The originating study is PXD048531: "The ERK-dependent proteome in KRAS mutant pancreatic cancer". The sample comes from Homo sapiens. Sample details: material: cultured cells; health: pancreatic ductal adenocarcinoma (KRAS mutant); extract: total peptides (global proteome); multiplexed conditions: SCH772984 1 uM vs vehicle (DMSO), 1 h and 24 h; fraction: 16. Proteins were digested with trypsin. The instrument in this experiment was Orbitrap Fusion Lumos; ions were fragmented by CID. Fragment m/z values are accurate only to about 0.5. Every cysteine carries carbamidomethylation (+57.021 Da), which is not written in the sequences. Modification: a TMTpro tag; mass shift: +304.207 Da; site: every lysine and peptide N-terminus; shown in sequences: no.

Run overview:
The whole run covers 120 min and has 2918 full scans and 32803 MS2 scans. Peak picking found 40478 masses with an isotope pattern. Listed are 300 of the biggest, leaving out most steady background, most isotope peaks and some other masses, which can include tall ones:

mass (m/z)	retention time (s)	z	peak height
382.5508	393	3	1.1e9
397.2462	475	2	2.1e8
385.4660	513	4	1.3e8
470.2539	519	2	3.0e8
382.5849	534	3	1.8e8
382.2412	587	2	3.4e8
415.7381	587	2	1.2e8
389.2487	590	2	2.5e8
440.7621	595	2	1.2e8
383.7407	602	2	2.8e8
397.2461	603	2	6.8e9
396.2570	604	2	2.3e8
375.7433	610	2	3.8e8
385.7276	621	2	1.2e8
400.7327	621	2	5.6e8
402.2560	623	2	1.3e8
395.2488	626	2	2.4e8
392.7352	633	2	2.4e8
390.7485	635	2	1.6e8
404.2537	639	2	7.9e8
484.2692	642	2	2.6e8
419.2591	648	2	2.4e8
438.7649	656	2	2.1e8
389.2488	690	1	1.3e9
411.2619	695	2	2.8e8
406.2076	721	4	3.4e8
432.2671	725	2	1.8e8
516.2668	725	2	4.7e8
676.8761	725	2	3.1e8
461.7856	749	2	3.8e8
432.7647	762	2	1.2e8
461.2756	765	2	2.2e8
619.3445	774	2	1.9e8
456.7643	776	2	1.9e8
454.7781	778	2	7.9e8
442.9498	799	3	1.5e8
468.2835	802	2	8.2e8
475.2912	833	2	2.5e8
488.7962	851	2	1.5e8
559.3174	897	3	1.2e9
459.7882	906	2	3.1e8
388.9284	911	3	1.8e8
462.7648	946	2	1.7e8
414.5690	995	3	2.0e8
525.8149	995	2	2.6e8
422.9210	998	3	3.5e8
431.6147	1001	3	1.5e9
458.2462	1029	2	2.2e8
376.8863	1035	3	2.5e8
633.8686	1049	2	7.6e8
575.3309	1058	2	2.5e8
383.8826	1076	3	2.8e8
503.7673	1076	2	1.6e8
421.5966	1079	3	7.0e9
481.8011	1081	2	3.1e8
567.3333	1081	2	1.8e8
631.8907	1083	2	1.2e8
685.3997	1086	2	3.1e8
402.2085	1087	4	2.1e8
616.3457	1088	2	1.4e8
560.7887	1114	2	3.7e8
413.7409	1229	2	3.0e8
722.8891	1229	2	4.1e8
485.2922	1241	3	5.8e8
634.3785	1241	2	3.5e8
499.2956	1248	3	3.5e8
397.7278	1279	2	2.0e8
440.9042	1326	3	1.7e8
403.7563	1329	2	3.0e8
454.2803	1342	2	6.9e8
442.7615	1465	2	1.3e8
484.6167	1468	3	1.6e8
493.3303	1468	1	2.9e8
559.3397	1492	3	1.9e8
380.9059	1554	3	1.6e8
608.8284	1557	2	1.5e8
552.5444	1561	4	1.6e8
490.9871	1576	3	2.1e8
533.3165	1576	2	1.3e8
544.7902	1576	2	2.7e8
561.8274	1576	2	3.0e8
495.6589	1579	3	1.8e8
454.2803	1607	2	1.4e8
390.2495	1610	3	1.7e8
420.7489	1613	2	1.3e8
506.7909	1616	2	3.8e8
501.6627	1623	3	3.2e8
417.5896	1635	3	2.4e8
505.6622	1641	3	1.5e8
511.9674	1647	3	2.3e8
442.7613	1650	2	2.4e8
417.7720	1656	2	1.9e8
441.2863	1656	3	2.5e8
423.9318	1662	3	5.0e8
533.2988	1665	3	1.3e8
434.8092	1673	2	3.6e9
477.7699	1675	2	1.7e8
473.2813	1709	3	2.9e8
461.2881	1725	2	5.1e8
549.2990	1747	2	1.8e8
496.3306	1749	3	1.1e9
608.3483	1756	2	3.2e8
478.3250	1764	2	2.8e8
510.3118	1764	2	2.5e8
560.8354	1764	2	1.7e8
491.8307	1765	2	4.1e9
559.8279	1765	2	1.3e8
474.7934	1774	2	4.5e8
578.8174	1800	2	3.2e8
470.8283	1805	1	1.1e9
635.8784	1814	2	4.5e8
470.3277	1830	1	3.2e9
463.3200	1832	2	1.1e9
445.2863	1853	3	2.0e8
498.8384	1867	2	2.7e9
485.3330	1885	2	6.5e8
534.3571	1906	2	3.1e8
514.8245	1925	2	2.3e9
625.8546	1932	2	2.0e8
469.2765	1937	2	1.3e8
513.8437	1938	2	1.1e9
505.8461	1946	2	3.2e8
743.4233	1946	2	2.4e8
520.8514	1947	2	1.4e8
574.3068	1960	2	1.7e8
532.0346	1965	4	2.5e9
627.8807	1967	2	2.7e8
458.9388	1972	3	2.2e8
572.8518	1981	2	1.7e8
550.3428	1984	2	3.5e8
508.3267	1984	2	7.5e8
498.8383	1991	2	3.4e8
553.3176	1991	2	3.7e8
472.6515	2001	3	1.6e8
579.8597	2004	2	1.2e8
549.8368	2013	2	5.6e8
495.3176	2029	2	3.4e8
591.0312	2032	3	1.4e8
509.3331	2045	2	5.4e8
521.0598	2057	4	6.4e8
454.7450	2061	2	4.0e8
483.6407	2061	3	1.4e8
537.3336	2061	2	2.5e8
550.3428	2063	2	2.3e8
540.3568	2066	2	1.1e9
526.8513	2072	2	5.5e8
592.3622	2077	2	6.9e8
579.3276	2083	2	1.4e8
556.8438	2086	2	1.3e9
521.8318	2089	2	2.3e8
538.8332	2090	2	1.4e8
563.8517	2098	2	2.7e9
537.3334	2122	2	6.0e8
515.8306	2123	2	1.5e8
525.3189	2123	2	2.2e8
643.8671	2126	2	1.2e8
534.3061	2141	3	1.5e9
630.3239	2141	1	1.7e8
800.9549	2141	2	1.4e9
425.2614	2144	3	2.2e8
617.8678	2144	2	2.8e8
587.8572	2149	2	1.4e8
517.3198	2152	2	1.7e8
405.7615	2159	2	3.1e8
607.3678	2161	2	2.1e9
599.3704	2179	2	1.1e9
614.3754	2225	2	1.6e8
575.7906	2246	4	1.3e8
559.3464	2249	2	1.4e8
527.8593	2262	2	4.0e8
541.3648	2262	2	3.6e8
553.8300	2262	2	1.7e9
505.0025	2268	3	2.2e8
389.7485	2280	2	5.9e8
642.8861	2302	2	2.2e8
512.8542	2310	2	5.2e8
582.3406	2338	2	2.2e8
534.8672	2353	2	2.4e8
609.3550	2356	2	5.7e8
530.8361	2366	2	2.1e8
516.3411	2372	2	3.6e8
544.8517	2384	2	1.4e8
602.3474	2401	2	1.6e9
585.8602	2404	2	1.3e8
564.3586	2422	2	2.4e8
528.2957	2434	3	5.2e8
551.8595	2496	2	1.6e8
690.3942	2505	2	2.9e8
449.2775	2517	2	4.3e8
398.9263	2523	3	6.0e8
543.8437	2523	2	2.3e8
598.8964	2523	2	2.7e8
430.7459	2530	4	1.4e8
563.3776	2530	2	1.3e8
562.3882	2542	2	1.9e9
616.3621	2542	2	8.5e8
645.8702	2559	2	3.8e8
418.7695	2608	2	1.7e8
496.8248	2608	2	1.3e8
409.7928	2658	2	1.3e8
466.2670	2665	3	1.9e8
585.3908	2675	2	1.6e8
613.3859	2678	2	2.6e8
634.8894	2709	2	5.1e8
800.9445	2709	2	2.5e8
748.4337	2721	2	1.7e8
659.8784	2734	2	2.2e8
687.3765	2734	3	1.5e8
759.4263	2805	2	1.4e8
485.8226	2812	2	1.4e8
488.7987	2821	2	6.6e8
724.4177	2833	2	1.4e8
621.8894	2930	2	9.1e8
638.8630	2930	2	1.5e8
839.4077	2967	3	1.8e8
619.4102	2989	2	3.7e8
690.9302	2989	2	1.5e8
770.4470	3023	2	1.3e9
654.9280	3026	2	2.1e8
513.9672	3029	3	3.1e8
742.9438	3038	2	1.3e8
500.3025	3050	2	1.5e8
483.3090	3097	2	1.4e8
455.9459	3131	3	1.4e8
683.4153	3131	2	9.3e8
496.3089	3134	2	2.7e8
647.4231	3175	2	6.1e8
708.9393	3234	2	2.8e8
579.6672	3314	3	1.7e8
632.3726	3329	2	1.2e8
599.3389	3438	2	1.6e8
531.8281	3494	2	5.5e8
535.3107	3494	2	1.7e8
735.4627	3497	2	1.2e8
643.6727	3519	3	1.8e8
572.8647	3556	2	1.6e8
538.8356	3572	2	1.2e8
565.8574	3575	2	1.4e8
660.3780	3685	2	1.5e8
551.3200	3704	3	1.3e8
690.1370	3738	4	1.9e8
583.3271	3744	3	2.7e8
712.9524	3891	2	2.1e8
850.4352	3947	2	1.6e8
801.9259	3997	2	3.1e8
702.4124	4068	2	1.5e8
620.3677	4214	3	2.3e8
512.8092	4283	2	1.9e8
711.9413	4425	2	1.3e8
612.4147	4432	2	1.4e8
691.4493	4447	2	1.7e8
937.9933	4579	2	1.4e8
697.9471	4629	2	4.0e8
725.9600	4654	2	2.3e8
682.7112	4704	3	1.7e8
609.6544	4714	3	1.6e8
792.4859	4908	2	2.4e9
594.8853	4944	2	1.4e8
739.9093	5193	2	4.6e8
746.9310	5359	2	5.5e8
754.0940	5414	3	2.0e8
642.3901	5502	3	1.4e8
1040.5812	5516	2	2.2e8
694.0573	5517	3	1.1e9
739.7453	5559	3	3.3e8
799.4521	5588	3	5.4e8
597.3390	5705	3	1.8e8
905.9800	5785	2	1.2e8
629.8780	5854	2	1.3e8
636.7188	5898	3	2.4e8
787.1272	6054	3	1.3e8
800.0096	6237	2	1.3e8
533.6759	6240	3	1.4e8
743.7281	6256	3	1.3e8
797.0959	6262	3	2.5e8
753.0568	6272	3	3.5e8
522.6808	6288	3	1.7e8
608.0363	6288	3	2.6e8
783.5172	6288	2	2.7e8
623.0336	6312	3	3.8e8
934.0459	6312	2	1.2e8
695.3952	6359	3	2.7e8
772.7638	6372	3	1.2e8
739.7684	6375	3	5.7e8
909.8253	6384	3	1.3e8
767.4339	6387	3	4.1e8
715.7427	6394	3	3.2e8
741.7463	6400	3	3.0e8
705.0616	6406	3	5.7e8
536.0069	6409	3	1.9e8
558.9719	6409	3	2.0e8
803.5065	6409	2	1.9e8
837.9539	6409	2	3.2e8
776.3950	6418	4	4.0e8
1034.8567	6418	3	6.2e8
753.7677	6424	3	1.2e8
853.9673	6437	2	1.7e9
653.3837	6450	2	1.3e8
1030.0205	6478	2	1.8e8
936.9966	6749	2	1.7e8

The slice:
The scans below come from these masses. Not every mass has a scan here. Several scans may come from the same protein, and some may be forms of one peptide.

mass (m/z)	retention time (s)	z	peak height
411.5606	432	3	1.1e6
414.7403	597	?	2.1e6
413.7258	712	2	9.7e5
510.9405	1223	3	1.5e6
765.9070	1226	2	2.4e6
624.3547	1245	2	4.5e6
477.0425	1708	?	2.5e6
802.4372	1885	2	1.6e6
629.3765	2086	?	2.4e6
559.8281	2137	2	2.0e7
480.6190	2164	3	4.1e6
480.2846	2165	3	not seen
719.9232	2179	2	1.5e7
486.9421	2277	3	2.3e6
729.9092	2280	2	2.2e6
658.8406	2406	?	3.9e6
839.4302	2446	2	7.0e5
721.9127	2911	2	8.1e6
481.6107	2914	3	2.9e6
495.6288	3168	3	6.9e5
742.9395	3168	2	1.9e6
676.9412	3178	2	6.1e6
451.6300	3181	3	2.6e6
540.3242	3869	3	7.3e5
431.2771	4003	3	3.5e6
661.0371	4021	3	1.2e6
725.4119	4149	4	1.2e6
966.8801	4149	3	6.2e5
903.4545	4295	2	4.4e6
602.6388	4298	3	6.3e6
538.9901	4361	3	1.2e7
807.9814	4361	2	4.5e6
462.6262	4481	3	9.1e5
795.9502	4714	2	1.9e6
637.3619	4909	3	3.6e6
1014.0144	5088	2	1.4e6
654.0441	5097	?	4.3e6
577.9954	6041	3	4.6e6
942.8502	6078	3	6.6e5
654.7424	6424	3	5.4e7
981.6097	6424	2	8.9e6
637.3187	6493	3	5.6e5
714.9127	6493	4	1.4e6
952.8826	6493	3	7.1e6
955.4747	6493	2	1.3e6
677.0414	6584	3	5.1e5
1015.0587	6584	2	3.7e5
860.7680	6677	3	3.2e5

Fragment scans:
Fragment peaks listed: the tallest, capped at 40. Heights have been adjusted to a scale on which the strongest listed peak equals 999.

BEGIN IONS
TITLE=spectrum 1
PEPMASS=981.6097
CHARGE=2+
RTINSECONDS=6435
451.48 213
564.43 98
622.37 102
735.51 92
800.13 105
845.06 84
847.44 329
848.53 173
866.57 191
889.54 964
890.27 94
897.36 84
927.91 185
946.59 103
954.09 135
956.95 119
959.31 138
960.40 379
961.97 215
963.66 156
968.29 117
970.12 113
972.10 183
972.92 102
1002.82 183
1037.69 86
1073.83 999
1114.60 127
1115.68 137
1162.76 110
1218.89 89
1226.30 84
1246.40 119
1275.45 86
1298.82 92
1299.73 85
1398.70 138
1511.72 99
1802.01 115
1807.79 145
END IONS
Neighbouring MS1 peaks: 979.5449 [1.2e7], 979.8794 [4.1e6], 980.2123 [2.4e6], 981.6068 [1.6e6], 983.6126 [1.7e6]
What each peak is:
y1 +K: 451.48
y2 +L: 564.43
y5 +PEV: 889.54
y6 +L: 1002.82
y7 +I: 1115.68
b5: 847.44
b6 +I: 960.40
b7 +L: 1073.83
b10 +PEV: 1398.70
b11 +L: 1511.72
b5 isotope: 848.53
Candidate peptides:
  ATLQEILPEVLK 99%

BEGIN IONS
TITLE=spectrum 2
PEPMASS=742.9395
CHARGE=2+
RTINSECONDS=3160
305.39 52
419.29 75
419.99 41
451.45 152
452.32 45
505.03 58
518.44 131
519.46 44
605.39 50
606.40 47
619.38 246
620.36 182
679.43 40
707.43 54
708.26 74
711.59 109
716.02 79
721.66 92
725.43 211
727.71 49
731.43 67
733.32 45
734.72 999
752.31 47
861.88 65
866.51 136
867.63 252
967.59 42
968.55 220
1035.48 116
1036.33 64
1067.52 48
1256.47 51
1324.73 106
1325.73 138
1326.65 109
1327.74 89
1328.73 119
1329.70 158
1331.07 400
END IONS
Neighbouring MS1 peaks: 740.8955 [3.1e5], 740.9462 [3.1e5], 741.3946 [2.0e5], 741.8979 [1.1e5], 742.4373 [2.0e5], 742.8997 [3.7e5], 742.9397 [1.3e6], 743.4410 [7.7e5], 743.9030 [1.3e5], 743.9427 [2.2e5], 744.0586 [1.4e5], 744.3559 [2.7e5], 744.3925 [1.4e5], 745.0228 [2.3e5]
What each peak is:
y1 +K: 451.45
y3 +PA: 619.38
y4 +N: 733.32
y6 +SF: 967.59
b1 +N: 419.29
b2 +V: 518.44
b3 +S: 605.39
b4 +F: 752.31
b5 +N: 866.51
y1 isotope: 452.32
b2 isotope: 519.46
Candidate peptides:
  NVSFNPAK 99%

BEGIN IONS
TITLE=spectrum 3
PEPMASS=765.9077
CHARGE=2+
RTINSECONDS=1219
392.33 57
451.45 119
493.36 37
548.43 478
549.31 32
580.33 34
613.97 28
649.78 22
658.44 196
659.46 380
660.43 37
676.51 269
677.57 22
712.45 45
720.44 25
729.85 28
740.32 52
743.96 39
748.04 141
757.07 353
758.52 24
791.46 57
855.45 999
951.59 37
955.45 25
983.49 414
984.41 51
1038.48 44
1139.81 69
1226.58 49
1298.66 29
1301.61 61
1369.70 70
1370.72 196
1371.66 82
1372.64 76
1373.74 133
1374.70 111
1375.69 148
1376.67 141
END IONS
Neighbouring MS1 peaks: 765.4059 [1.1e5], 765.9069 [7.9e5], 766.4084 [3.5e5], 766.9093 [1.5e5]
What each peak is:
y1 +K: 451.45
y2 +P: 548.43
y3 +Q: 676.51
y4 +D: 791.46
y5 +C: 951.59
y6 +S: 1038.48
b1 +S: 392.33
b2 +T: 493.36
b3 +S: 580.33
b4 +C: 740.32
b5 +D: 855.45
b6 +Q: 983.49
y3-H2O: 658.44
y3-NH3: 659.46
a4: 712.45
a6: 955.45
parent-H2O++: 757.07
y2 isotope: 549.31
y3-NH3 isotope: 660.43
y3 isotope: 677.57
b6 isotope: 984.41
Candidate peptides:
  STSCDQPK 99%

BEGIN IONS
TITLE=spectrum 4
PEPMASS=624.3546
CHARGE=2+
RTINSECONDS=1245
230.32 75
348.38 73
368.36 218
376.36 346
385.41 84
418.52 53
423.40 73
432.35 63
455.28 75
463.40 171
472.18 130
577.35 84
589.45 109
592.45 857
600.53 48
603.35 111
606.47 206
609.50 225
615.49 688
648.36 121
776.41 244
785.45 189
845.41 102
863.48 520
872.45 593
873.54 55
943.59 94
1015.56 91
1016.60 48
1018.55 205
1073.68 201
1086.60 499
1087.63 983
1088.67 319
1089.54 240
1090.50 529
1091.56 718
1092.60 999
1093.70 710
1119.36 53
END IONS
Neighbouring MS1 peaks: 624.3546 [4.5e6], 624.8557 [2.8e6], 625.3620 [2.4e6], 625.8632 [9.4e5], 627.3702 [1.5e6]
What each peak is:
y3 +PLR: 385.41
y4 +S: 472.18
y5 +Q: 600.53
y8 +GGA: 785.45
y9 +S: 872.45
b1 +A: 376.36
b2 +S: 463.40
b4 +GG: 577.35
b5 +A: 648.36
b6 +Q: 776.41
b7 +S: 863.48
b9 +PL: 1073.68
y4-NH3: 455.28
b7-H2O: 845.41
b8-NH3: 943.59
a1: 348.38
parent-H2O++: 615.49
y9 isotope: 873.54
Candidate peptides:
  ASGGAQSPLR 99%

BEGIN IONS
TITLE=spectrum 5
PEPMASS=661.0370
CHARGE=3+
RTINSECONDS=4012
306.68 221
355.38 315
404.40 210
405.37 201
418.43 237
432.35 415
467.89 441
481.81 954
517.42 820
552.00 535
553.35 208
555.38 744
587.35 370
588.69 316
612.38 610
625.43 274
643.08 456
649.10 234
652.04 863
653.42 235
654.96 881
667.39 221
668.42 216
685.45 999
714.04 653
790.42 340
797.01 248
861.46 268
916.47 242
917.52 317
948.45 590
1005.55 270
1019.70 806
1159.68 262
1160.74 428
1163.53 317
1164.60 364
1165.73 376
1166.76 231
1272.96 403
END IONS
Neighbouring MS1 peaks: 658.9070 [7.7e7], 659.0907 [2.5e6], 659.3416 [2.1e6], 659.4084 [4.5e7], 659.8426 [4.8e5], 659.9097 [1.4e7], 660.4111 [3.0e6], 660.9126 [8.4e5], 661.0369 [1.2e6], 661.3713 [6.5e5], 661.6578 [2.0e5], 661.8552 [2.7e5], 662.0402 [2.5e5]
What each peak is:
y6: 790.42
y7 +A: 861.46
y8 +S: 948.45
y11++ +GVA: 588.69
y13++ +PP: 685.45
y14++ +G: 714.04
b1 +L: 418.43
b2 +H: 555.38
b3 +G: 612.38
b3++: 306.68
b4++ +P: 355.38
b6++ +PG: 432.35
b7++ +V: 481.81
b8++ +A: 517.42
b13++: 797.01
b9-H2O++: 552.00
b10-H2O++: 587.35
b11-H2O++: 667.39
parent-H2O+++: 654.96
Candidate peptides:
  LHGPPGVASACQLLTR 99%

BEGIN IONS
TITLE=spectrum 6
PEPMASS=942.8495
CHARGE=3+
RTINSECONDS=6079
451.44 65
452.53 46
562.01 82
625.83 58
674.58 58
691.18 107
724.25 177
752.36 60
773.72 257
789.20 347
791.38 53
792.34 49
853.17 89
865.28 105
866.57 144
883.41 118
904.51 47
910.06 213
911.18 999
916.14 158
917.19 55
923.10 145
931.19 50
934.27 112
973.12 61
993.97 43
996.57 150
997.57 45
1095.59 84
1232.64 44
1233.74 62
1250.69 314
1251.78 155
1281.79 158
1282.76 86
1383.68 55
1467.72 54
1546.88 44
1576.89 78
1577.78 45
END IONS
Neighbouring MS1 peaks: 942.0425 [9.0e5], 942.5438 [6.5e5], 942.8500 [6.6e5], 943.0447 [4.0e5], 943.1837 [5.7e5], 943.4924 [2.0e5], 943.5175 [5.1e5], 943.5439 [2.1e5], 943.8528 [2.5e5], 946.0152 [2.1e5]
What each peak is:
y1 +K: 451.44
y5: 883.41
y6 +I: 996.57
y7 +V: 1095.59
y9 +N(deam)A: 1281.79
y10++ +V: 691.18
y12 +PV: 1576.89
y12++: 789.20
y13++ +Q: 853.17
b5: 752.36
b8++ +LQE: 562.01
b9 +Q: 1250.69
b9++: 625.83
b10++ +P: 674.58
b11++ +V: 724.25
b12++ +V: 773.72
b14++ +N(deam)A: 866.57
b15++ +V: 916.14
b9-H2O: 1232.64
b9-NH3: 1233.74
b6 or y5-H2O: 865.28
y6 isotope: 997.57
b9 isotope: 1251.78
y9 isotope: 1282.76
y12 isotope: 1577.78
Candidate peptides:
  ASAFALQEQPVVN(deam)AVIDDTTK 90%

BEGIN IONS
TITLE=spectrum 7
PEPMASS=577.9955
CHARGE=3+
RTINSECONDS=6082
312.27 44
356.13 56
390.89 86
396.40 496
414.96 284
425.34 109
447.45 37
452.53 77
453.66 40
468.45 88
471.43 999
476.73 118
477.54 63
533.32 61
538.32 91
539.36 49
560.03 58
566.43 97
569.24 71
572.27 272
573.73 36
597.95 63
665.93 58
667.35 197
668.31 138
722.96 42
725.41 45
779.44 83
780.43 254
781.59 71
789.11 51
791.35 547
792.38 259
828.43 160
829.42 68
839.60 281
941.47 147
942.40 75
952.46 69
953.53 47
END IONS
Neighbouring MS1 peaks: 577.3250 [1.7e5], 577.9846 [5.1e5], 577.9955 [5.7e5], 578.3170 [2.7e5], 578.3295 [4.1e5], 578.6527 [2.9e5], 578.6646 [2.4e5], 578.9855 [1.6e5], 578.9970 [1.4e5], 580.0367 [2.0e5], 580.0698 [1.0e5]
What each peak is:
y2 +HR: 312.27
y3 +L: 425.34
y4 +L: 538.32
y5 +E: 667.35
y6 +L: 780.43
y6++: 390.89
y7++ +I: 447.45
b4: 725.41
b6 +NI: 952.46
b6++: 476.73
b11++: 779.44
parent-H2O+++: 572.27
y6 isotope: 781.59
b6 isotope: 953.53
Candidate peptides:
  FSEGNILELLHR 99%

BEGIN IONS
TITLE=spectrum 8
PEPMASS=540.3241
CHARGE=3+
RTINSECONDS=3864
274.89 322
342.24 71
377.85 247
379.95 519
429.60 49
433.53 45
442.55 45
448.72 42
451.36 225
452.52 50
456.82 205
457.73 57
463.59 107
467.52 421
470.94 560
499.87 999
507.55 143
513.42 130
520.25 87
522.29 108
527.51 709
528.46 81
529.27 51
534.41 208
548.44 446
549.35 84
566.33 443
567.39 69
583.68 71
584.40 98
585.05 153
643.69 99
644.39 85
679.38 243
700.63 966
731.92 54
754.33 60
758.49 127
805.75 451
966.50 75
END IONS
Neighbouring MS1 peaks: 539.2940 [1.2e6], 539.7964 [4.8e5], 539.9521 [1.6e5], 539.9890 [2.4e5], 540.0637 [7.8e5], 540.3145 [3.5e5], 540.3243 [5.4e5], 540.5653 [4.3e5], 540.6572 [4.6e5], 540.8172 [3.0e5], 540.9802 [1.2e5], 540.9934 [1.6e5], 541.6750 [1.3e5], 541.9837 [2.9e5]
What each peak is:
y1 +K: 451.36
y2 +D: 566.33
y3 +I: 679.38
y4++ +W: 433.53
b4++: 342.24
b5 +A: 754.33
b5++: 377.85
b6++ +W: 470.94
b7++ +I: 527.51
b8++ +D: 585.05
a3: 584.40
parent-H2O+++: 534.41
y1 isotope: 452.52
y2 isotope: 567.39
Candidate peptides:
  HLGAAWIDK 99%

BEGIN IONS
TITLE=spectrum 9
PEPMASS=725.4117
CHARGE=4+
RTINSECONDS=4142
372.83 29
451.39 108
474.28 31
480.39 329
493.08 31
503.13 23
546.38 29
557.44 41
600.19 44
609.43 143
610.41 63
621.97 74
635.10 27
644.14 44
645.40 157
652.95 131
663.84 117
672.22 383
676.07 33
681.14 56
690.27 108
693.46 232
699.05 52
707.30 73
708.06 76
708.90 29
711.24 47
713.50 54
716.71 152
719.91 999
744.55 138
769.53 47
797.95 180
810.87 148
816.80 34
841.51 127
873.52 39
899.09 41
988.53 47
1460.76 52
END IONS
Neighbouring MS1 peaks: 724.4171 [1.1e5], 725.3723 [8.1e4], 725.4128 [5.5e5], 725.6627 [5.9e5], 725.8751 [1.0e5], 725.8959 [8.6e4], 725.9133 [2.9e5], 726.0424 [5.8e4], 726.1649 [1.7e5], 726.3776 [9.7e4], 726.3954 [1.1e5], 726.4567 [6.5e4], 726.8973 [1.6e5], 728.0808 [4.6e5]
What each peak is:
y1 +K: 451.39
y3++ +TK: 493.08
y4++ +E: 557.44
y5++ +E: 621.97
y7++ +PV: 719.91
y8++ +V: 769.53
y9++ +G: 797.95
y10++ +S: 841.51
y11++ +D: 899.09
b3 +GAL: 546.38
b4 +V: 645.40
b5 +V: 744.55
b6 +E: 873.52
b7 +D: 988.53
b9++ +ND: 609.43
b10++ +S: 652.95
b12 +GV: 1460.76
Candidate peptides:
  GALVVEDNDSGVPVEETKK 99%

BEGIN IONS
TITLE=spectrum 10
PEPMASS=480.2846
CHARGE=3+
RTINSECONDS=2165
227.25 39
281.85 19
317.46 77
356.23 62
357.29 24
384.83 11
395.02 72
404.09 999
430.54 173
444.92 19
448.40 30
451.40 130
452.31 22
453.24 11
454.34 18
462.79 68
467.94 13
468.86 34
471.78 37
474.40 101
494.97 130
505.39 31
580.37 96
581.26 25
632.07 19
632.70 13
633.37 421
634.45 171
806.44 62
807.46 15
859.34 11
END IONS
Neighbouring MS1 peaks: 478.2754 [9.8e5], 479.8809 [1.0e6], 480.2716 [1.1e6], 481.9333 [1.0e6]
What each peak is:
y1 +K: 451.40
y2 +E: 580.37
y4 +PE: 806.44
y4++: 404.09
b2 +SI: 505.39
b3 +Q: 633.37
b5++ +PE: 430.54
b6++ +E: 494.97
parent-H2O+++: 474.40
y1 isotope: 452.31
y2 isotope: 581.26
b3 isotope: 634.45
y4 isotope: 807.46
Candidate peptides:
  SIQPEEK 98%

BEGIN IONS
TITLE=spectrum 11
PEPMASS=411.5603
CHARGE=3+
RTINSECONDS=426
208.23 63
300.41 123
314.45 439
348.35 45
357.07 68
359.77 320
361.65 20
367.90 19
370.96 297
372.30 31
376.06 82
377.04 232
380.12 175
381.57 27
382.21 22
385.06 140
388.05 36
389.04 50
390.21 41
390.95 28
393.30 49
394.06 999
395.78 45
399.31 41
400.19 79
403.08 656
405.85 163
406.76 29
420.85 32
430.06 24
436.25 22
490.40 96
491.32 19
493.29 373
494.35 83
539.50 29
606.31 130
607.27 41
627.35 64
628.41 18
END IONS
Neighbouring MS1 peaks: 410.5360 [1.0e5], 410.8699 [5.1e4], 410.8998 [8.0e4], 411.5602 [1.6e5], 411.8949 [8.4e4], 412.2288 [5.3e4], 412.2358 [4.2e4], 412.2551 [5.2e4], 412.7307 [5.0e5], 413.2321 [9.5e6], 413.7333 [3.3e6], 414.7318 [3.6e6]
What each peak is:
y5: 493.29
y6 +L: 606.31
y7++ +H: 372.30
b2 +GQ: 490.40
b3 +H: 627.35
b3++: 314.45
b4++ +L: 370.96
b5++ +G: 399.31
parent-H2O+++: 405.85
b2 isotope: 491.32
y5 isotope: 494.35
y6 isotope: 607.27
b3 isotope: 628.41
Candidate peptides:
  GQHLGSSSR 95%

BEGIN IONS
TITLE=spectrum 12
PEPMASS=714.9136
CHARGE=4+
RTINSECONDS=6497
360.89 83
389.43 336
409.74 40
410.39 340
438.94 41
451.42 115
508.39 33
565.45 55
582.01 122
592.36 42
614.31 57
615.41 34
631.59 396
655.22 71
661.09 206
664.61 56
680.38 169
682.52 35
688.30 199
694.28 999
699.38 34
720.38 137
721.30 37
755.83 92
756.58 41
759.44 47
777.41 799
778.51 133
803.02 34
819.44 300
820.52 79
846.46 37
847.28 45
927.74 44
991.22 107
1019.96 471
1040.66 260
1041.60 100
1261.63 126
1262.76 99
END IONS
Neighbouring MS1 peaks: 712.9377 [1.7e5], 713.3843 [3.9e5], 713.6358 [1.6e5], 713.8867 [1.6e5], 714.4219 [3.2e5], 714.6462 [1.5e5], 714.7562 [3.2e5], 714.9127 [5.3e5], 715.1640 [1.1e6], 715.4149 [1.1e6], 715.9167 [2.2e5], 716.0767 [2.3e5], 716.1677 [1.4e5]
What each peak is:
y1 +K: 451.42
y2 +G: 508.39
y3 +G: 565.45
y4 +D: 680.38
y5 +P: 777.41
y5++: 389.43
y6++ +V: 438.94
y16++: 927.74
y18++ +PS: 1019.96
b3 +TSV: 592.36
b4 +Q: 720.38
b4++: 360.89
b5 +V: 819.44
b5++: 410.39
b17++: 991.22
b18++ +V: 1040.66
y5-H2O: 759.44
y11-H2O++: 699.38
y5 isotope: 778.51
b5 isotope: 820.52
Candidate peptides:
  TSVQVPSPANGVIEALLVPDGGK 90%

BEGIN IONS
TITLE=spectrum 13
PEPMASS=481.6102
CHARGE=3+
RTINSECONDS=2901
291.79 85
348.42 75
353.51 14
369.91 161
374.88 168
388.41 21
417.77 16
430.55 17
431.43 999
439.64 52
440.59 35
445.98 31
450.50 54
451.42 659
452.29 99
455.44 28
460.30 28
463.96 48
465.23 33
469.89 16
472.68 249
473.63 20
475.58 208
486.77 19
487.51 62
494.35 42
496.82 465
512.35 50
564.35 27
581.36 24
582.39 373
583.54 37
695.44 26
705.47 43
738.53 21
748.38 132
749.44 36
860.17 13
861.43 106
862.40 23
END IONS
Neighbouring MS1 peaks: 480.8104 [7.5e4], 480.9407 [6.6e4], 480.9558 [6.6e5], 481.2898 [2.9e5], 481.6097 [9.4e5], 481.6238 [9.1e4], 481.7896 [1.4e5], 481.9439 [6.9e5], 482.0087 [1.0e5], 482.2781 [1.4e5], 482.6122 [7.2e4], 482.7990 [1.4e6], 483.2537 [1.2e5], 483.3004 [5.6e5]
What each peak is:
y1 +K: 451.42
y2 +M: 582.39
y2++: 291.79
y3 +L: 695.44
y3++: 348.42
y6++ +QEA: 512.35
b4: 748.38
b4++: 374.88
b5 +L: 861.43
b5++: 431.43
b6++ +M: 496.82
y2-H2O: 564.35
parent-H2O+++: 475.58
y1 isotope: 452.29
y2 isotope: 583.54
b4 isotope: 749.44
b5 isotope: 862.40
Candidate peptides:
  DQEALMK 98%

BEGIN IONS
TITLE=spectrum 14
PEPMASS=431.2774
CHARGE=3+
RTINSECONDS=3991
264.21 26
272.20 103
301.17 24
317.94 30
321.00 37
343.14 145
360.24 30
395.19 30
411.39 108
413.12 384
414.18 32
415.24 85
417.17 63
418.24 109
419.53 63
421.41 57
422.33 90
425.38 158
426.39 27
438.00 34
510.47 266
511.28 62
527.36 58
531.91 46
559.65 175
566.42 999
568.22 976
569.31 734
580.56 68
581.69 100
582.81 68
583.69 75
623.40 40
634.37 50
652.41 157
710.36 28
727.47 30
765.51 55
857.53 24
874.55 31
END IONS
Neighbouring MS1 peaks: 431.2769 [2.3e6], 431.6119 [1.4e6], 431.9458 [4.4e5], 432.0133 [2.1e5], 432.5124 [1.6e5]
What each peak is:
y2 +PR: 272.20
y4 +VR: 527.36
y4++: 264.21
y6 +SI: 727.47
y7 +F: 874.55
y7++: 438.00
b1 +L: 418.24
b3 +FS: 652.41
b4 +I: 765.51
b7++ +VRP: 559.65
y5-NH3: 623.40
y7-NH3: 857.53
b3-H2O: 634.37
parent-H2O+++: 425.38
Candidate peptides:
  LFSIVRPR 99%

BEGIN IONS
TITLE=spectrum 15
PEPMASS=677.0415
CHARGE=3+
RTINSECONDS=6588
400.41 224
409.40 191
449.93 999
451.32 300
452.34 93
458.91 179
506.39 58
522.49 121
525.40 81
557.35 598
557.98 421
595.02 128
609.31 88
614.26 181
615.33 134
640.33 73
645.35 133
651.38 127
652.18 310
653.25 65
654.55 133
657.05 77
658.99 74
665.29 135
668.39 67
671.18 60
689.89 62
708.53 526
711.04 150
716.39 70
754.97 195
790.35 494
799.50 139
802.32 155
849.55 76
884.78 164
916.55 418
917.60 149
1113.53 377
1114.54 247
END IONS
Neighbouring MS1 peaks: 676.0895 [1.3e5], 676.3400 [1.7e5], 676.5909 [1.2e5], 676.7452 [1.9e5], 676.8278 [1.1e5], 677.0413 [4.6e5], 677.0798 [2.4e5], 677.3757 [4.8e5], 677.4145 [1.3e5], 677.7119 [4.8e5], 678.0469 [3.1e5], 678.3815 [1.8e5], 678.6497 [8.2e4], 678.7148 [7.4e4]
What each peak is:
y4: 522.49
y5 +S: 609.31
y9: 1113.53
y9++: 557.35
b2 +NS: 506.39
b4 +PL: 716.39
b6 +TV: 916.55
b6++: 458.91
b9++ +PM(ox)F: 654.55
b10++ +L: 711.04
b13++ +SLF: 884.78
b5-H2O: 799.50
b9-H2O++: 645.35
y3 or b5++: 409.40
parent-H2O+++: 671.18
b6 isotope: 917.60
y9 isotope: 1114.54
Candidate peptides:
  NSPLTVPM(ox)FLSLFSR 90%

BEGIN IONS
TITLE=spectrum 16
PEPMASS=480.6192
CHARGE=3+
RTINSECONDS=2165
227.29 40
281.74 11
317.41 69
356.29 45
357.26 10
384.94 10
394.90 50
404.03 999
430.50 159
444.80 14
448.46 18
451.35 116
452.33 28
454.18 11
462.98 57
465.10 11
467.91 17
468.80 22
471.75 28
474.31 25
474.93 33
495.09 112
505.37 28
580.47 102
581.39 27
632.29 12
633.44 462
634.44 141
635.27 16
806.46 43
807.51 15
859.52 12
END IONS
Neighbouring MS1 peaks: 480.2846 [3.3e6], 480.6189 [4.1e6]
What each peak is:
y1 +K: 451.35
y2 +E: 580.47
y4 +PE: 806.46
y4++: 404.03
b2 +SI: 505.37
b3 +Q: 633.44
b5 +PE: 859.52
b5++: 430.50
b6++ +E: 495.09
y4-H2O++: 394.90
parent-H2O+++: 474.31
y1 isotope: 452.33
y2 isotope: 581.39
b3 isotope: 634.44
y4 isotope: 807.51
Candidate peptides:
  SIQPEEK at M+1 98%

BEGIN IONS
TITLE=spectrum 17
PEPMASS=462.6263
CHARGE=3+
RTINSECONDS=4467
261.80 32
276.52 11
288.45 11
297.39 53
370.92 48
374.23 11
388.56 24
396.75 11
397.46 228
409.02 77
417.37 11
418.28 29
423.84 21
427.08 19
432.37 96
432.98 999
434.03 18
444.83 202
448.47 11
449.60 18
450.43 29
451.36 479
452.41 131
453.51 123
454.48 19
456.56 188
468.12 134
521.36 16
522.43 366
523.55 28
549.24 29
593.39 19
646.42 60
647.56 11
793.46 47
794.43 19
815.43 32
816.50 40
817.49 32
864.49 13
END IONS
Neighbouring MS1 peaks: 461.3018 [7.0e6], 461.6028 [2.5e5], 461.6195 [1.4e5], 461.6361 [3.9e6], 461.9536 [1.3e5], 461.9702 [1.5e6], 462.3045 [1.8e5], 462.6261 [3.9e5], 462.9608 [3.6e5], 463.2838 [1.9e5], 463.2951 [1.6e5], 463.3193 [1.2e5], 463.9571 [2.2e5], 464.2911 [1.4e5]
What each peak is:
y1 +K: 451.36
y2 +A: 522.43
y2++: 261.80
y3++ +A: 297.39
y4++ +F: 370.92
b3 +VIE: 646.42
b4 +F: 793.46
b4++: 397.46
b5++ +A: 432.98
b6++ +A: 468.12
b5-H2O++: 423.84
parent-H2O+++: 456.56
y1 isotope: 452.41
y2 isotope: 523.55
b3 isotope: 647.56
b4 isotope: 794.43
Candidate peptides:
  VIEFAAK 90%

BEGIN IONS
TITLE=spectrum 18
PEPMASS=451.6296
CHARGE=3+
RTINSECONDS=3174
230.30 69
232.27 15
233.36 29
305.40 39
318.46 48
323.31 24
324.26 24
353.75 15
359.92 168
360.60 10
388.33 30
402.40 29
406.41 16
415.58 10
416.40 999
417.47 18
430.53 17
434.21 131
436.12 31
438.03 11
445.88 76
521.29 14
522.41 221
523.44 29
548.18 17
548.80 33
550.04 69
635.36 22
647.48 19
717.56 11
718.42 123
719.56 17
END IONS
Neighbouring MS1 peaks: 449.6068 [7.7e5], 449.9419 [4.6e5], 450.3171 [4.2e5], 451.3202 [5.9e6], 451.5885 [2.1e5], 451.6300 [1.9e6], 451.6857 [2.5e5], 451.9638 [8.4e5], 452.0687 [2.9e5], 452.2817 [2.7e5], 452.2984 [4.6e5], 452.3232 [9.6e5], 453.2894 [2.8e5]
What each peak is:
y2 +AK: 522.41
y3 +L: 635.36
y3++: 318.46
b4++: 324.26
b5 +A: 718.42
b5++: 359.92
b6++ +L: 416.40
y1-NH3: 434.21
parent-H2O+++: 445.88
y2 isotope: 523.44
b5 isotope: 719.56
Candidate peptides:
  TAAVALAK 99%

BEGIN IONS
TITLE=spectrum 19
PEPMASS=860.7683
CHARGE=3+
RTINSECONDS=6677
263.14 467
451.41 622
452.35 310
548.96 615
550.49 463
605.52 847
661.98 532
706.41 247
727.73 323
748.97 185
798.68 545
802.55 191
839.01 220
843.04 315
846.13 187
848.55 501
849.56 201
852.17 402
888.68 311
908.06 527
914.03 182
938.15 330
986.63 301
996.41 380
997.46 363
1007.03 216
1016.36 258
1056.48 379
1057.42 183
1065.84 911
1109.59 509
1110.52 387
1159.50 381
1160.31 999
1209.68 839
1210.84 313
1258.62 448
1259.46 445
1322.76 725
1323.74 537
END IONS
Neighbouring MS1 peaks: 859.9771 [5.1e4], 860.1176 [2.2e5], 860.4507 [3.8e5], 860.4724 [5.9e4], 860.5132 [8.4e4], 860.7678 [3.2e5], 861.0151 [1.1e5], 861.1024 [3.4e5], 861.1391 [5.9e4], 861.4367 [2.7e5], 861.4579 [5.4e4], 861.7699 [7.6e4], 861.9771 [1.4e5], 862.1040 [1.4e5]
What each peak is:
y2 +PM(ox): 263.14
y6: 706.41
y11: 1258.62
b8: 1209.68
b9 +L: 1322.76
b13++: 888.68
b14++ +V: 938.15
b18++: 1159.50
b8 isotope: 1210.84
y11 isotope: 1259.46
b9 isotope: 1323.74
Candidate peptides:
  FSLDEEAILPDQIVCSPVPM(ox) 90%

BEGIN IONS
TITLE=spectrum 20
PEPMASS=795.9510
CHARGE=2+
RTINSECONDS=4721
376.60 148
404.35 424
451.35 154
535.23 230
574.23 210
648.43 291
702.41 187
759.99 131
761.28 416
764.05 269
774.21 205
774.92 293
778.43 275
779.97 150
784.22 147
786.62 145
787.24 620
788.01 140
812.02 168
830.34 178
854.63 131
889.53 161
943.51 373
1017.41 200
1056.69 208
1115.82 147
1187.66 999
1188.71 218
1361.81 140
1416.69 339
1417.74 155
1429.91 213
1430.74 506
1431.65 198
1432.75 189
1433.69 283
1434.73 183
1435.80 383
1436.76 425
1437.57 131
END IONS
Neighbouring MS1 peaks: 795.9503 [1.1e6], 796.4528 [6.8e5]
What each peak is:
y5: 574.23
y6 +Q: 702.41
y7 +Q: 830.34
y8 +L: 943.51
y9 +L: 1056.69
y10 +M: 1187.66
b2 +VM: 535.23
b3 +L: 648.43
b4 +L: 761.28
b5 +Q: 889.53
b6 +Q: 1017.41
b10: 1416.69
b1 or y3: 404.35
parent-H2O++: 787.24
y10 isotope: 1188.71
b10 isotope: 1417.74
Candidate peptides:
  VMLLQQGLNDR 99%

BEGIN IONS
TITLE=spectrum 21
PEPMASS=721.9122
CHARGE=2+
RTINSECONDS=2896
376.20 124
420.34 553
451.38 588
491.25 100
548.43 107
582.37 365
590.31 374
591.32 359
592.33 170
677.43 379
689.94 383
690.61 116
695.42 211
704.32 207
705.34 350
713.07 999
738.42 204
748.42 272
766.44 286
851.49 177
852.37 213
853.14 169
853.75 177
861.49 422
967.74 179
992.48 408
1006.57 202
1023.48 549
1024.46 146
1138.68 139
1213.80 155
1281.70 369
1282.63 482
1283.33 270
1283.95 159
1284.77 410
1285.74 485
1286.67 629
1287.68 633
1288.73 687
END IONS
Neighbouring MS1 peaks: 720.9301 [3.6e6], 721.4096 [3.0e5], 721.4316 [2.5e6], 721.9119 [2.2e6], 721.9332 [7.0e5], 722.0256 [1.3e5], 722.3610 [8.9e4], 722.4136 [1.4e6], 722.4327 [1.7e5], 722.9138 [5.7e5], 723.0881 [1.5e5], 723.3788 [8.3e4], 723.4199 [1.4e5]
Same neutral mass as scan 13, at another charge and at about the same time. Recurring here: scan 13's b4, b5, y1, y2 and y3.
What each peak is:
y1 +K: 451.38
y2 +M: 582.37
y3 +L: 695.42
y4 +A: 766.44
y6 +QE: 1023.48
b1 +D: 420.34
b2 +Q: 548.43
b4 +EA: 748.42
b5 +L: 861.49
b6 +M: 992.48
y6-NH3: 1006.57
b3 or y3-H2O: 677.43
parent-H2O++: 713.07
y6 isotope: 1024.46
Candidate peptides:
  DQEALMK 99%

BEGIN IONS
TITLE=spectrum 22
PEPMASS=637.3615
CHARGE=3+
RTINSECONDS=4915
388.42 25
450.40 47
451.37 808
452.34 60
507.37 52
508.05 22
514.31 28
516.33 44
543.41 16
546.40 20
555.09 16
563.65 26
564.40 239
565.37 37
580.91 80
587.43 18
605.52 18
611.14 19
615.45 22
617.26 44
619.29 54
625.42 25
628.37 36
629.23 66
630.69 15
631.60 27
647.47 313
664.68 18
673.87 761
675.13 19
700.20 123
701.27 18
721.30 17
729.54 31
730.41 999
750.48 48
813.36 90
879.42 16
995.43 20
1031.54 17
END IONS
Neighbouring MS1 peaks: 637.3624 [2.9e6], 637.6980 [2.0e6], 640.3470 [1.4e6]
What each peak is:
y1 +K: 451.37
y2 +L: 564.40
y4 +DA: 750.48
b3 +QDV: 647.47
b7++: 516.33
b8++ +E: 580.91
b10++ +DA: 673.87
b11++ +L: 730.41
y2-H2O: 546.40
b5-H2O: 813.36
b7-H2O++: 507.37
a3: 619.29
parent-H2O+++: 631.60
y1 isotope: 452.34
y2 isotope: 565.37
Candidate peptides:
  QDVPSSLEDALK 90%

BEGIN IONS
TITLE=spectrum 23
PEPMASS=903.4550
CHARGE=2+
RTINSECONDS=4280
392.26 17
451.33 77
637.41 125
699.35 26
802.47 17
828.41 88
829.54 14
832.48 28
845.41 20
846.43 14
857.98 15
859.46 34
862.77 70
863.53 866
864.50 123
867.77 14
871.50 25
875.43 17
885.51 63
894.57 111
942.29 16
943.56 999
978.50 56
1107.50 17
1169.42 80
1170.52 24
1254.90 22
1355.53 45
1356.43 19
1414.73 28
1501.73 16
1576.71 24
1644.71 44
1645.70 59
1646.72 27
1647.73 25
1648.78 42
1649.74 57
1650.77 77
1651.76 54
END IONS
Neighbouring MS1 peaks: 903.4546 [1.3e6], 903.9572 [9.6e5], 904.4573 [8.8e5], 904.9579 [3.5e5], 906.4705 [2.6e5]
What each peak is:
y1 +K: 451.33
y2 +W: 637.41
y4 +PE: 863.53
y5 +D: 978.50
y8 +CFE: 1414.73
b1 +S: 392.26
b3 +CF: 699.35
b4 +E: 828.41
b5 +D: 943.56
b7 +PE: 1169.42
b8 +W: 1355.53
parent-H2O++: 894.57
b4 isotope: 829.54
y4 isotope: 864.50
b7 isotope: 1170.52
b8 isotope: 1356.43
Candidate peptides:
  SCFEDPEWK 99%

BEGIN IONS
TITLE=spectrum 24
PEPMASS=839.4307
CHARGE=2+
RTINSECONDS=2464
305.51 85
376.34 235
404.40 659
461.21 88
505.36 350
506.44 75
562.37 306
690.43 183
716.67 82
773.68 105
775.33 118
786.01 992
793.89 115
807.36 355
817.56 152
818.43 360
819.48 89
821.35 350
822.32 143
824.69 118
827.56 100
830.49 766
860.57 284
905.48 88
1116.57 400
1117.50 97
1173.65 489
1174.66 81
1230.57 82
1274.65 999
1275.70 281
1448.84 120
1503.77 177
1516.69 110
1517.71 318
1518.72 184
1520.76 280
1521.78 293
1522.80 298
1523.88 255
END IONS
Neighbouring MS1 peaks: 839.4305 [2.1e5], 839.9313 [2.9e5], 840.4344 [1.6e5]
What each peak is:
y7: 818.43
y8 +S: 905.48
y11 +PGG: 1116.57
y12 +G: 1173.65
y13 +T: 1274.65
b1 +V: 404.40
b2 +T: 505.36
b3 +G: 562.37
b5 +PG: 716.67
b6 +G: 773.68
b7 +S: 860.57
b10 +PCL: 1230.57
b13 +GSE: 1503.77
a1: 376.34
parent-H2O++: 830.49
b2 isotope: 506.44
y7 isotope: 819.48
y11 isotope: 1117.50
y12 isotope: 1174.66
y13 isotope: 1275.70
Candidate peptides:
  VTGPGGSPCLGSER 99%

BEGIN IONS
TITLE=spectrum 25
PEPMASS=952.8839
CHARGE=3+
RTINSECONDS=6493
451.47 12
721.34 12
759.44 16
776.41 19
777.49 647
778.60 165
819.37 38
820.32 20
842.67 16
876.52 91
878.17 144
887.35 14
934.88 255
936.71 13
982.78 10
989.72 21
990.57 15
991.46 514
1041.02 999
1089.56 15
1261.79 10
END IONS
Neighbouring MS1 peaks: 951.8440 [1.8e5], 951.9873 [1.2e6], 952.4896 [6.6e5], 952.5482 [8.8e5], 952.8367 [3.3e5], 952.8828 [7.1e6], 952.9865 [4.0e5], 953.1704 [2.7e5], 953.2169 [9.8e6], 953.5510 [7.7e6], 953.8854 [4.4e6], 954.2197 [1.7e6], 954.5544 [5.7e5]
Same neutral mass as scan 12, in a different charge state and at about the same time. Shared peaks include that scan's b5, b17++, b18++ and y5.
What each peak is:
y5: 777.49
y6 +V: 876.52
y7 +L: 989.72
b5: 819.37
b15++: 878.17
b16++ +L: 934.88
b17++ +L: 991.46
b18++ +V: 1041.02
y5 isotope: 778.60
b5 isotope: 820.32
y7 isotope: 990.57
Candidate peptides:
  TSVQVPSPANGVIEALLVPDGGK 60%
  other 40%

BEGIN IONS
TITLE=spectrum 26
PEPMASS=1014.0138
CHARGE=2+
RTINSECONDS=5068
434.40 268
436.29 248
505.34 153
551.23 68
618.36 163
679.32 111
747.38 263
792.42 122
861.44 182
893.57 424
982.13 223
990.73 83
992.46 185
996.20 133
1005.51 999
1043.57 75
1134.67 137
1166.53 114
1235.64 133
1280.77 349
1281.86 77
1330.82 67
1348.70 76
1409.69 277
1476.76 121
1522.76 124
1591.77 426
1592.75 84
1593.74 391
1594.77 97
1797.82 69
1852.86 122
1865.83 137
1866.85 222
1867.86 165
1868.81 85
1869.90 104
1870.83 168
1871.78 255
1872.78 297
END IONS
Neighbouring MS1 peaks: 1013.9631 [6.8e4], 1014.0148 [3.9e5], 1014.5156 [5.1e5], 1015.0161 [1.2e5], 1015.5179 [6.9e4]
What each peak is:
y3 +FNR: 436.29
y4 +D: 551.23
y5 +Q: 679.32
y6 +L: 792.42
y7 +T: 893.57
y9 +CI: 1166.53
y10 +N: 1280.77
y11 +E: 1409.69
y12 +L: 1522.76
y13 +A: 1593.74
b1 +E: 434.40
b2 +A: 505.34
b3 +L: 618.36
b4 +E: 747.38
b5 +N: 861.44
b7 +CI: 1134.67
b8 +T: 1235.64
b9 +L: 1348.70
b10 +Q: 1476.76
b11 +D: 1591.77
b13 +FN: 1852.86
b9-H2O: 1330.82
y10 isotope: 1281.86
b11 isotope: 1592.75
y13 isotope: 1594.77
Candidate peptides:
  EALENCITLQDFNR 99%

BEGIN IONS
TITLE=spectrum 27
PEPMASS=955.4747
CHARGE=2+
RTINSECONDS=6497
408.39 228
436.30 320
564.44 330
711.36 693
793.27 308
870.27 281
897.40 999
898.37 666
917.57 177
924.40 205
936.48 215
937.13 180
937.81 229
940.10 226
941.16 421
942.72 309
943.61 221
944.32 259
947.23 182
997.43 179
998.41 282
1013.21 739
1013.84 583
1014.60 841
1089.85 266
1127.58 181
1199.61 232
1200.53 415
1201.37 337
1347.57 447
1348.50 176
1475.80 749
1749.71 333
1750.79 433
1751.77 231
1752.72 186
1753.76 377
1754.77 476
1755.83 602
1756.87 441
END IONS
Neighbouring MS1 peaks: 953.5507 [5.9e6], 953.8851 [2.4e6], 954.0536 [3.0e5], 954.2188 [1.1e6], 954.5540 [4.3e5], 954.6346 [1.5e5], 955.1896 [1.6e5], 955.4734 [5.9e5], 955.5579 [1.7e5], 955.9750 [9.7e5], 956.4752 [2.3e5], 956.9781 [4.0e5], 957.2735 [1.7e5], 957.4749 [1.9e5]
What each peak is:
y8: 1013.21
y9 +W: 1199.61
b1 +M: 436.30
b2 +Q: 564.44
b3 +F: 711.36
b4 +W: 897.40
a1: 408.39
b4 isotope: 898.37
Candidate peptides:
  MQFWPASYLCFR 90%

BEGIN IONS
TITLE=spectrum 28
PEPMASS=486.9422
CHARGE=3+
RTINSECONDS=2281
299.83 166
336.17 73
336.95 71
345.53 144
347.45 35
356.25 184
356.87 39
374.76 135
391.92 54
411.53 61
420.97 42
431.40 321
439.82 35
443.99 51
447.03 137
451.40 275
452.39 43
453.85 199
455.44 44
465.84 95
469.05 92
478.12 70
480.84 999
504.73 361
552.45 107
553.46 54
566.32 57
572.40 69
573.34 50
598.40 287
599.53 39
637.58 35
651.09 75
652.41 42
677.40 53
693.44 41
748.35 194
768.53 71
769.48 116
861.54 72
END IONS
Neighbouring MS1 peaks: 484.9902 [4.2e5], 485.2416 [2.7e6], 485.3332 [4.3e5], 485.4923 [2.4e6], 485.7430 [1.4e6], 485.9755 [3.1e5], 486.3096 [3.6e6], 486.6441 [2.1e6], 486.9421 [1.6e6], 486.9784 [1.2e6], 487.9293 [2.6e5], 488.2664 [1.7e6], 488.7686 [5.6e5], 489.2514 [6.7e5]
Against scan 21, the neutral mass is about 15.99 Da heavier. The peaks in common include scan 21's b4, b5 and y1. Shifted by that mass: scan 21's y2 to 598.40.
What each peak is:
y1 +K: 451.40
y2 +M(ox): 598.40
y2++: 299.83
y3++ +L: 356.25
y4++ +A: 391.92
b3 +DQE: 677.40
b4 +A: 748.35
b4++: 374.76
b5 +L: 861.54
b5++: 431.40
b6++ +M(ox): 504.73
y3-H2O: 693.44
parent-H2O+++: 480.84
y1 isotope: 452.39
y2 isotope: 599.53
Candidate peptides:
  DQEALM(ox)K 95%

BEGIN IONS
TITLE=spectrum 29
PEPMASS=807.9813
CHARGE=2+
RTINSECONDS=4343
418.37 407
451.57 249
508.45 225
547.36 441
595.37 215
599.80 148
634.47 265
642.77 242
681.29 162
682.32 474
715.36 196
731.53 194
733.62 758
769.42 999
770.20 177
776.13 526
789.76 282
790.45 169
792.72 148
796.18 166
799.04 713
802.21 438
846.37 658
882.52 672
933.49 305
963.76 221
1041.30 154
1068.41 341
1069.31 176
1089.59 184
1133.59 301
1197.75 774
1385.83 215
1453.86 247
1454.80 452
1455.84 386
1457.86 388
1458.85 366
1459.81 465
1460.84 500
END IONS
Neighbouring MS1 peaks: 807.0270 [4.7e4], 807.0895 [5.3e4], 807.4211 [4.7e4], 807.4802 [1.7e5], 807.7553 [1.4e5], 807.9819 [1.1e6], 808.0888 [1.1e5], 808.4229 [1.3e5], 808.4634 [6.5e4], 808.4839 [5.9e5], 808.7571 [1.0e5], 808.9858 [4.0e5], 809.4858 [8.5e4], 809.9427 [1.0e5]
What each peak is:
y1 +K: 451.57
y2 +G: 508.45
y3 +S: 595.37
y4 +S: 682.32
y5 +S: 769.42
y6 +L: 882.52
y8 +SV: 1068.41
y9 +E: 1197.75
y9++: 599.80
b1 +I: 418.37
b2 +E: 547.36
b3 +S: 634.47
b4 +V: 733.62
b5 +L: 846.37
b6 +S: 933.49
b4-H2O: 715.36
b8-H2O: 1089.59
parent-H2O++: 799.04
y8 isotope: 1069.31
Candidate peptides:
  IESVLSSSGK 99%

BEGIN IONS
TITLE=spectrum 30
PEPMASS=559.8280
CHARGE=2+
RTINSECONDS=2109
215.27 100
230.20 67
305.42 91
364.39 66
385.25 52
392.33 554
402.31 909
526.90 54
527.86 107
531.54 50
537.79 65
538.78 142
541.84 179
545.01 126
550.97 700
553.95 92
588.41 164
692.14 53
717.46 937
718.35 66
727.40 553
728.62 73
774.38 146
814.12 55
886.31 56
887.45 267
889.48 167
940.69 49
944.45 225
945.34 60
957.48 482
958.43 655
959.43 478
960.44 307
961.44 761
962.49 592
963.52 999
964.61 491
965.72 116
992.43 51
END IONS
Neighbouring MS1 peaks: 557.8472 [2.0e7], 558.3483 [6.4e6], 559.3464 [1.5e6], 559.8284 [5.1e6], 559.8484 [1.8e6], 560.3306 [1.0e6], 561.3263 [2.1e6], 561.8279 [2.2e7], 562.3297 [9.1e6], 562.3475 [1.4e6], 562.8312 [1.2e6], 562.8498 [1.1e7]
What each peak is:
y4: 402.31
y5 +E: 531.54
y7 +PV: 727.40
b1 +S: 392.33
b3 +PV: 588.41
b4 +E: 717.46
b5 +G: 774.38
b6 +L: 887.45
b7 +G: 944.45
y2-NH3: 215.27
y4-NH3: 385.25
parent-H2O++: 550.97
b4 isotope: 718.35
b7 isotope: 945.34
Candidate peptides:
  SPVEGLGR 99%

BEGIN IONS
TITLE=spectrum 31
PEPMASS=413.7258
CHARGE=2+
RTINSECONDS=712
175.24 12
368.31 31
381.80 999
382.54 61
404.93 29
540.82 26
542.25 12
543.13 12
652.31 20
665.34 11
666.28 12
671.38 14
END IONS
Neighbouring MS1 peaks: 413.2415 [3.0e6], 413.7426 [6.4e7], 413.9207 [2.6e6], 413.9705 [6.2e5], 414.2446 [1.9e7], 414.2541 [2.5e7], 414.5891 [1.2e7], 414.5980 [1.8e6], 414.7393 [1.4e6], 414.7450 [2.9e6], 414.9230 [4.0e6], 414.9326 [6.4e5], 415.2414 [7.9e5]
What each peak is: none made
Candidate peptides: no confident match

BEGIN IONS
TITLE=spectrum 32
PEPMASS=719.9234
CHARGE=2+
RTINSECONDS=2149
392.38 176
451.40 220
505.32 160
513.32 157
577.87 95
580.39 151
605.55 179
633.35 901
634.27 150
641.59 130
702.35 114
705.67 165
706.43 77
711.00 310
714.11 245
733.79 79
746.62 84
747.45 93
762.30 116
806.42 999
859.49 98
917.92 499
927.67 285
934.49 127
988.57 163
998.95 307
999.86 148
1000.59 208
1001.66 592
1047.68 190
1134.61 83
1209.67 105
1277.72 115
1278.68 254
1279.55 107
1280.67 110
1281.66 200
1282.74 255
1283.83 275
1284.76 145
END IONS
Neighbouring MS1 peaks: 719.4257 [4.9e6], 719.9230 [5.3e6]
The same neutral mass as scan 10, in a different charge state and at about the same time. The peaks in common include scan 10's b2, b3, y1, y2 and y4.
What each peak is:
y1 +K: 451.40
y2 +E: 580.39
y4 +PE: 806.42
y5 +Q: 934.49
y6 +I: 1047.68
b1 +S: 392.38
b2 +I: 505.32
b3 +Q: 633.35
b5 +PE: 859.49
b6 +E: 988.57
a3: 605.55
parent-H2O++: 711.00
b3 isotope: 634.27
Candidate peptides:
  SIQPEEK 98%

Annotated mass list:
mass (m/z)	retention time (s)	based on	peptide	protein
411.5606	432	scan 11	GQHLGSSSR	MED12
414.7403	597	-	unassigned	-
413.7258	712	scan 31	unassigned	-
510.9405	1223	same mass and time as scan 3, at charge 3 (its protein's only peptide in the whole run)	STSCDQPK	ICAM1 (rests on one peptide)
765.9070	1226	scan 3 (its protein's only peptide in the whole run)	STSCDQPK	ICAM1 (rests on one peptide)
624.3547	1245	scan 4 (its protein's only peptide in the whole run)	ASGGAQSPLR	ANKRD54 (rests on one peptide)
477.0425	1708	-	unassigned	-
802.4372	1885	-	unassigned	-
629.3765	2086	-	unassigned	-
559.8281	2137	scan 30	SPVEGLGR	TSSC4
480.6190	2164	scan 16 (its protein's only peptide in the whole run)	SIQPEEK at M+1	AASDHPPT (rests on one peptide)
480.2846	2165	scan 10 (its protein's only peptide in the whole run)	SIQPEEK	AASDHPPT (rests on one peptide)
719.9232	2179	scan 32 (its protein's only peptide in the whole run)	SIQPEEK	AASDHPPT (rests on one peptide)
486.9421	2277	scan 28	DQEALM(ox)K	MYBBP1A
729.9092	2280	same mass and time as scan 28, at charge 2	DQEALM(ox)K	MYBBP1A
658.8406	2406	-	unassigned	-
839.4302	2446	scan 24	VTGPGGSPCLGSER	LIN28B
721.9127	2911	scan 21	DQEALMK	MYBBP1A
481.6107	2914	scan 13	DQEALMK	MYBBP1A
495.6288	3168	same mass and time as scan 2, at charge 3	NVSFNPAK	MED12
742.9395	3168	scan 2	NVSFNPAK	MED12
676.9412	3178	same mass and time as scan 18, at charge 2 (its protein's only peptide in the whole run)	TAAVALAK	FHIP2A (rests on one peptide)
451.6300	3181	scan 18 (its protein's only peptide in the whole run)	TAAVALAK	FHIP2A (rests on one peptide)
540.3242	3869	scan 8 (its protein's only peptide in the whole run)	HLGAAWIDK	INTS11 (rests on one peptide)
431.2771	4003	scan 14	LFSIVRPR	XRN2
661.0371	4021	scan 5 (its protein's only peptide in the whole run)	LHGPPGVASACQLLTR	INTS5 (rests on one peptide)
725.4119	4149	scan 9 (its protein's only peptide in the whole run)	GALVVEDNDSGVPVEETKK	PUS7 (rests on one peptide)
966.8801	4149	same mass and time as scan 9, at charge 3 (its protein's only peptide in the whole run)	GALVVEDNDSGVPVEETKK	PUS7 (rests on one peptide)
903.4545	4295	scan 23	SCFEDPEWK	MYBBP1A
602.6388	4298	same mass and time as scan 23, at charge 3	SCFEDPEWK	MYBBP1A
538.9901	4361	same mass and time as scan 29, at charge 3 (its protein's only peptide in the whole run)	IESVLSSSGK	GM2A (rests on one peptide)
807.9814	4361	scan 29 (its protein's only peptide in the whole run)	IESVLSSSGK	GM2A (rests on one peptide)
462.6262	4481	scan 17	VIEFAAK	NCAPG
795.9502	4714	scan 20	VMLLQQGLNDR	NCAPG
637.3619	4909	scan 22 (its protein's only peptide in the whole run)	QDVPSSLEDALK	KNTC1 (rests on one peptide)
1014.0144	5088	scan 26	EALENCITLQDFNR	NCAPG
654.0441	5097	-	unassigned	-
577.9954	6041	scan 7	FSEGNILELLHR	NCAPG
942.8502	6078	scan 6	ASAFALQEQPVVN(deam)AVIDDTTK	DLST
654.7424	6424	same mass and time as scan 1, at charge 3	ATLQEILPEVLK	MYBBP1A
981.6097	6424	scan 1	ATLQEILPEVLK	MYBBP1A
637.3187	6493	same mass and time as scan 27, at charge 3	MQFWPASYLCFR	MYBBP1A
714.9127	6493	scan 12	TSVQVPSPANGVIEALLVPDGGK	DLST
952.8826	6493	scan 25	TSVQVPSPANGVIEALLVPDGGK (uncertain)	DLST, if the peptide is right
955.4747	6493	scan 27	MQFWPASYLCFR	MYBBP1A
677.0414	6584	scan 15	NSPLTVPM(ox)FLSLFSR	MYBBP1A
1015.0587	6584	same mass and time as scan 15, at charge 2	NSPLTVPM(ox)FLSLFSR	MYBBP1A
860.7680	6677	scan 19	FSLDEEAILPDQIVCSPVPM(ox)	XRN2

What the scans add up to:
- Scans 1, 13, 15, 21, 23, 27 and 28: 5 peptides of Myb-binding protein 1A (MYBBP1A, Q9BQG0). These scans cover residues 152-158, 191-202, 296-307, 990-1004 and 1045-1053 of its 1328 residues.
- Scans 2 and 11: 2 peptides of Mediator of RNA polymerase II transcription subunit 12 (MED12, Q93074). These scans cover residues 61-68 and 1454-1462 of its 2177 residues.
- Scans 6 and 12: 2 peptides of Dihydrolipoyllysine-residue succinyltransferase component of 2-oxoglutarate dehydrogenase complex, mitochondrial (DLST, P36957). These scans cover residues 111-133 and 287-307 of its 453 residues. Scan 25 may belong here too.
- Scans 7, 17, 20 and 26: 4 peptides of Condensin complex subunit 3 (NCAPG, Q9BPX3). These scans cover residues 68-74, 247-257, 276-287 and 504-517 of its 1015 residues.
- Scans 14 and 19: 2 peptides of 5'-3' exoribonuclease 2 (XRN2, Q9H0D6). These scans cover residues 88-95 and 722-741 of its 950 residues.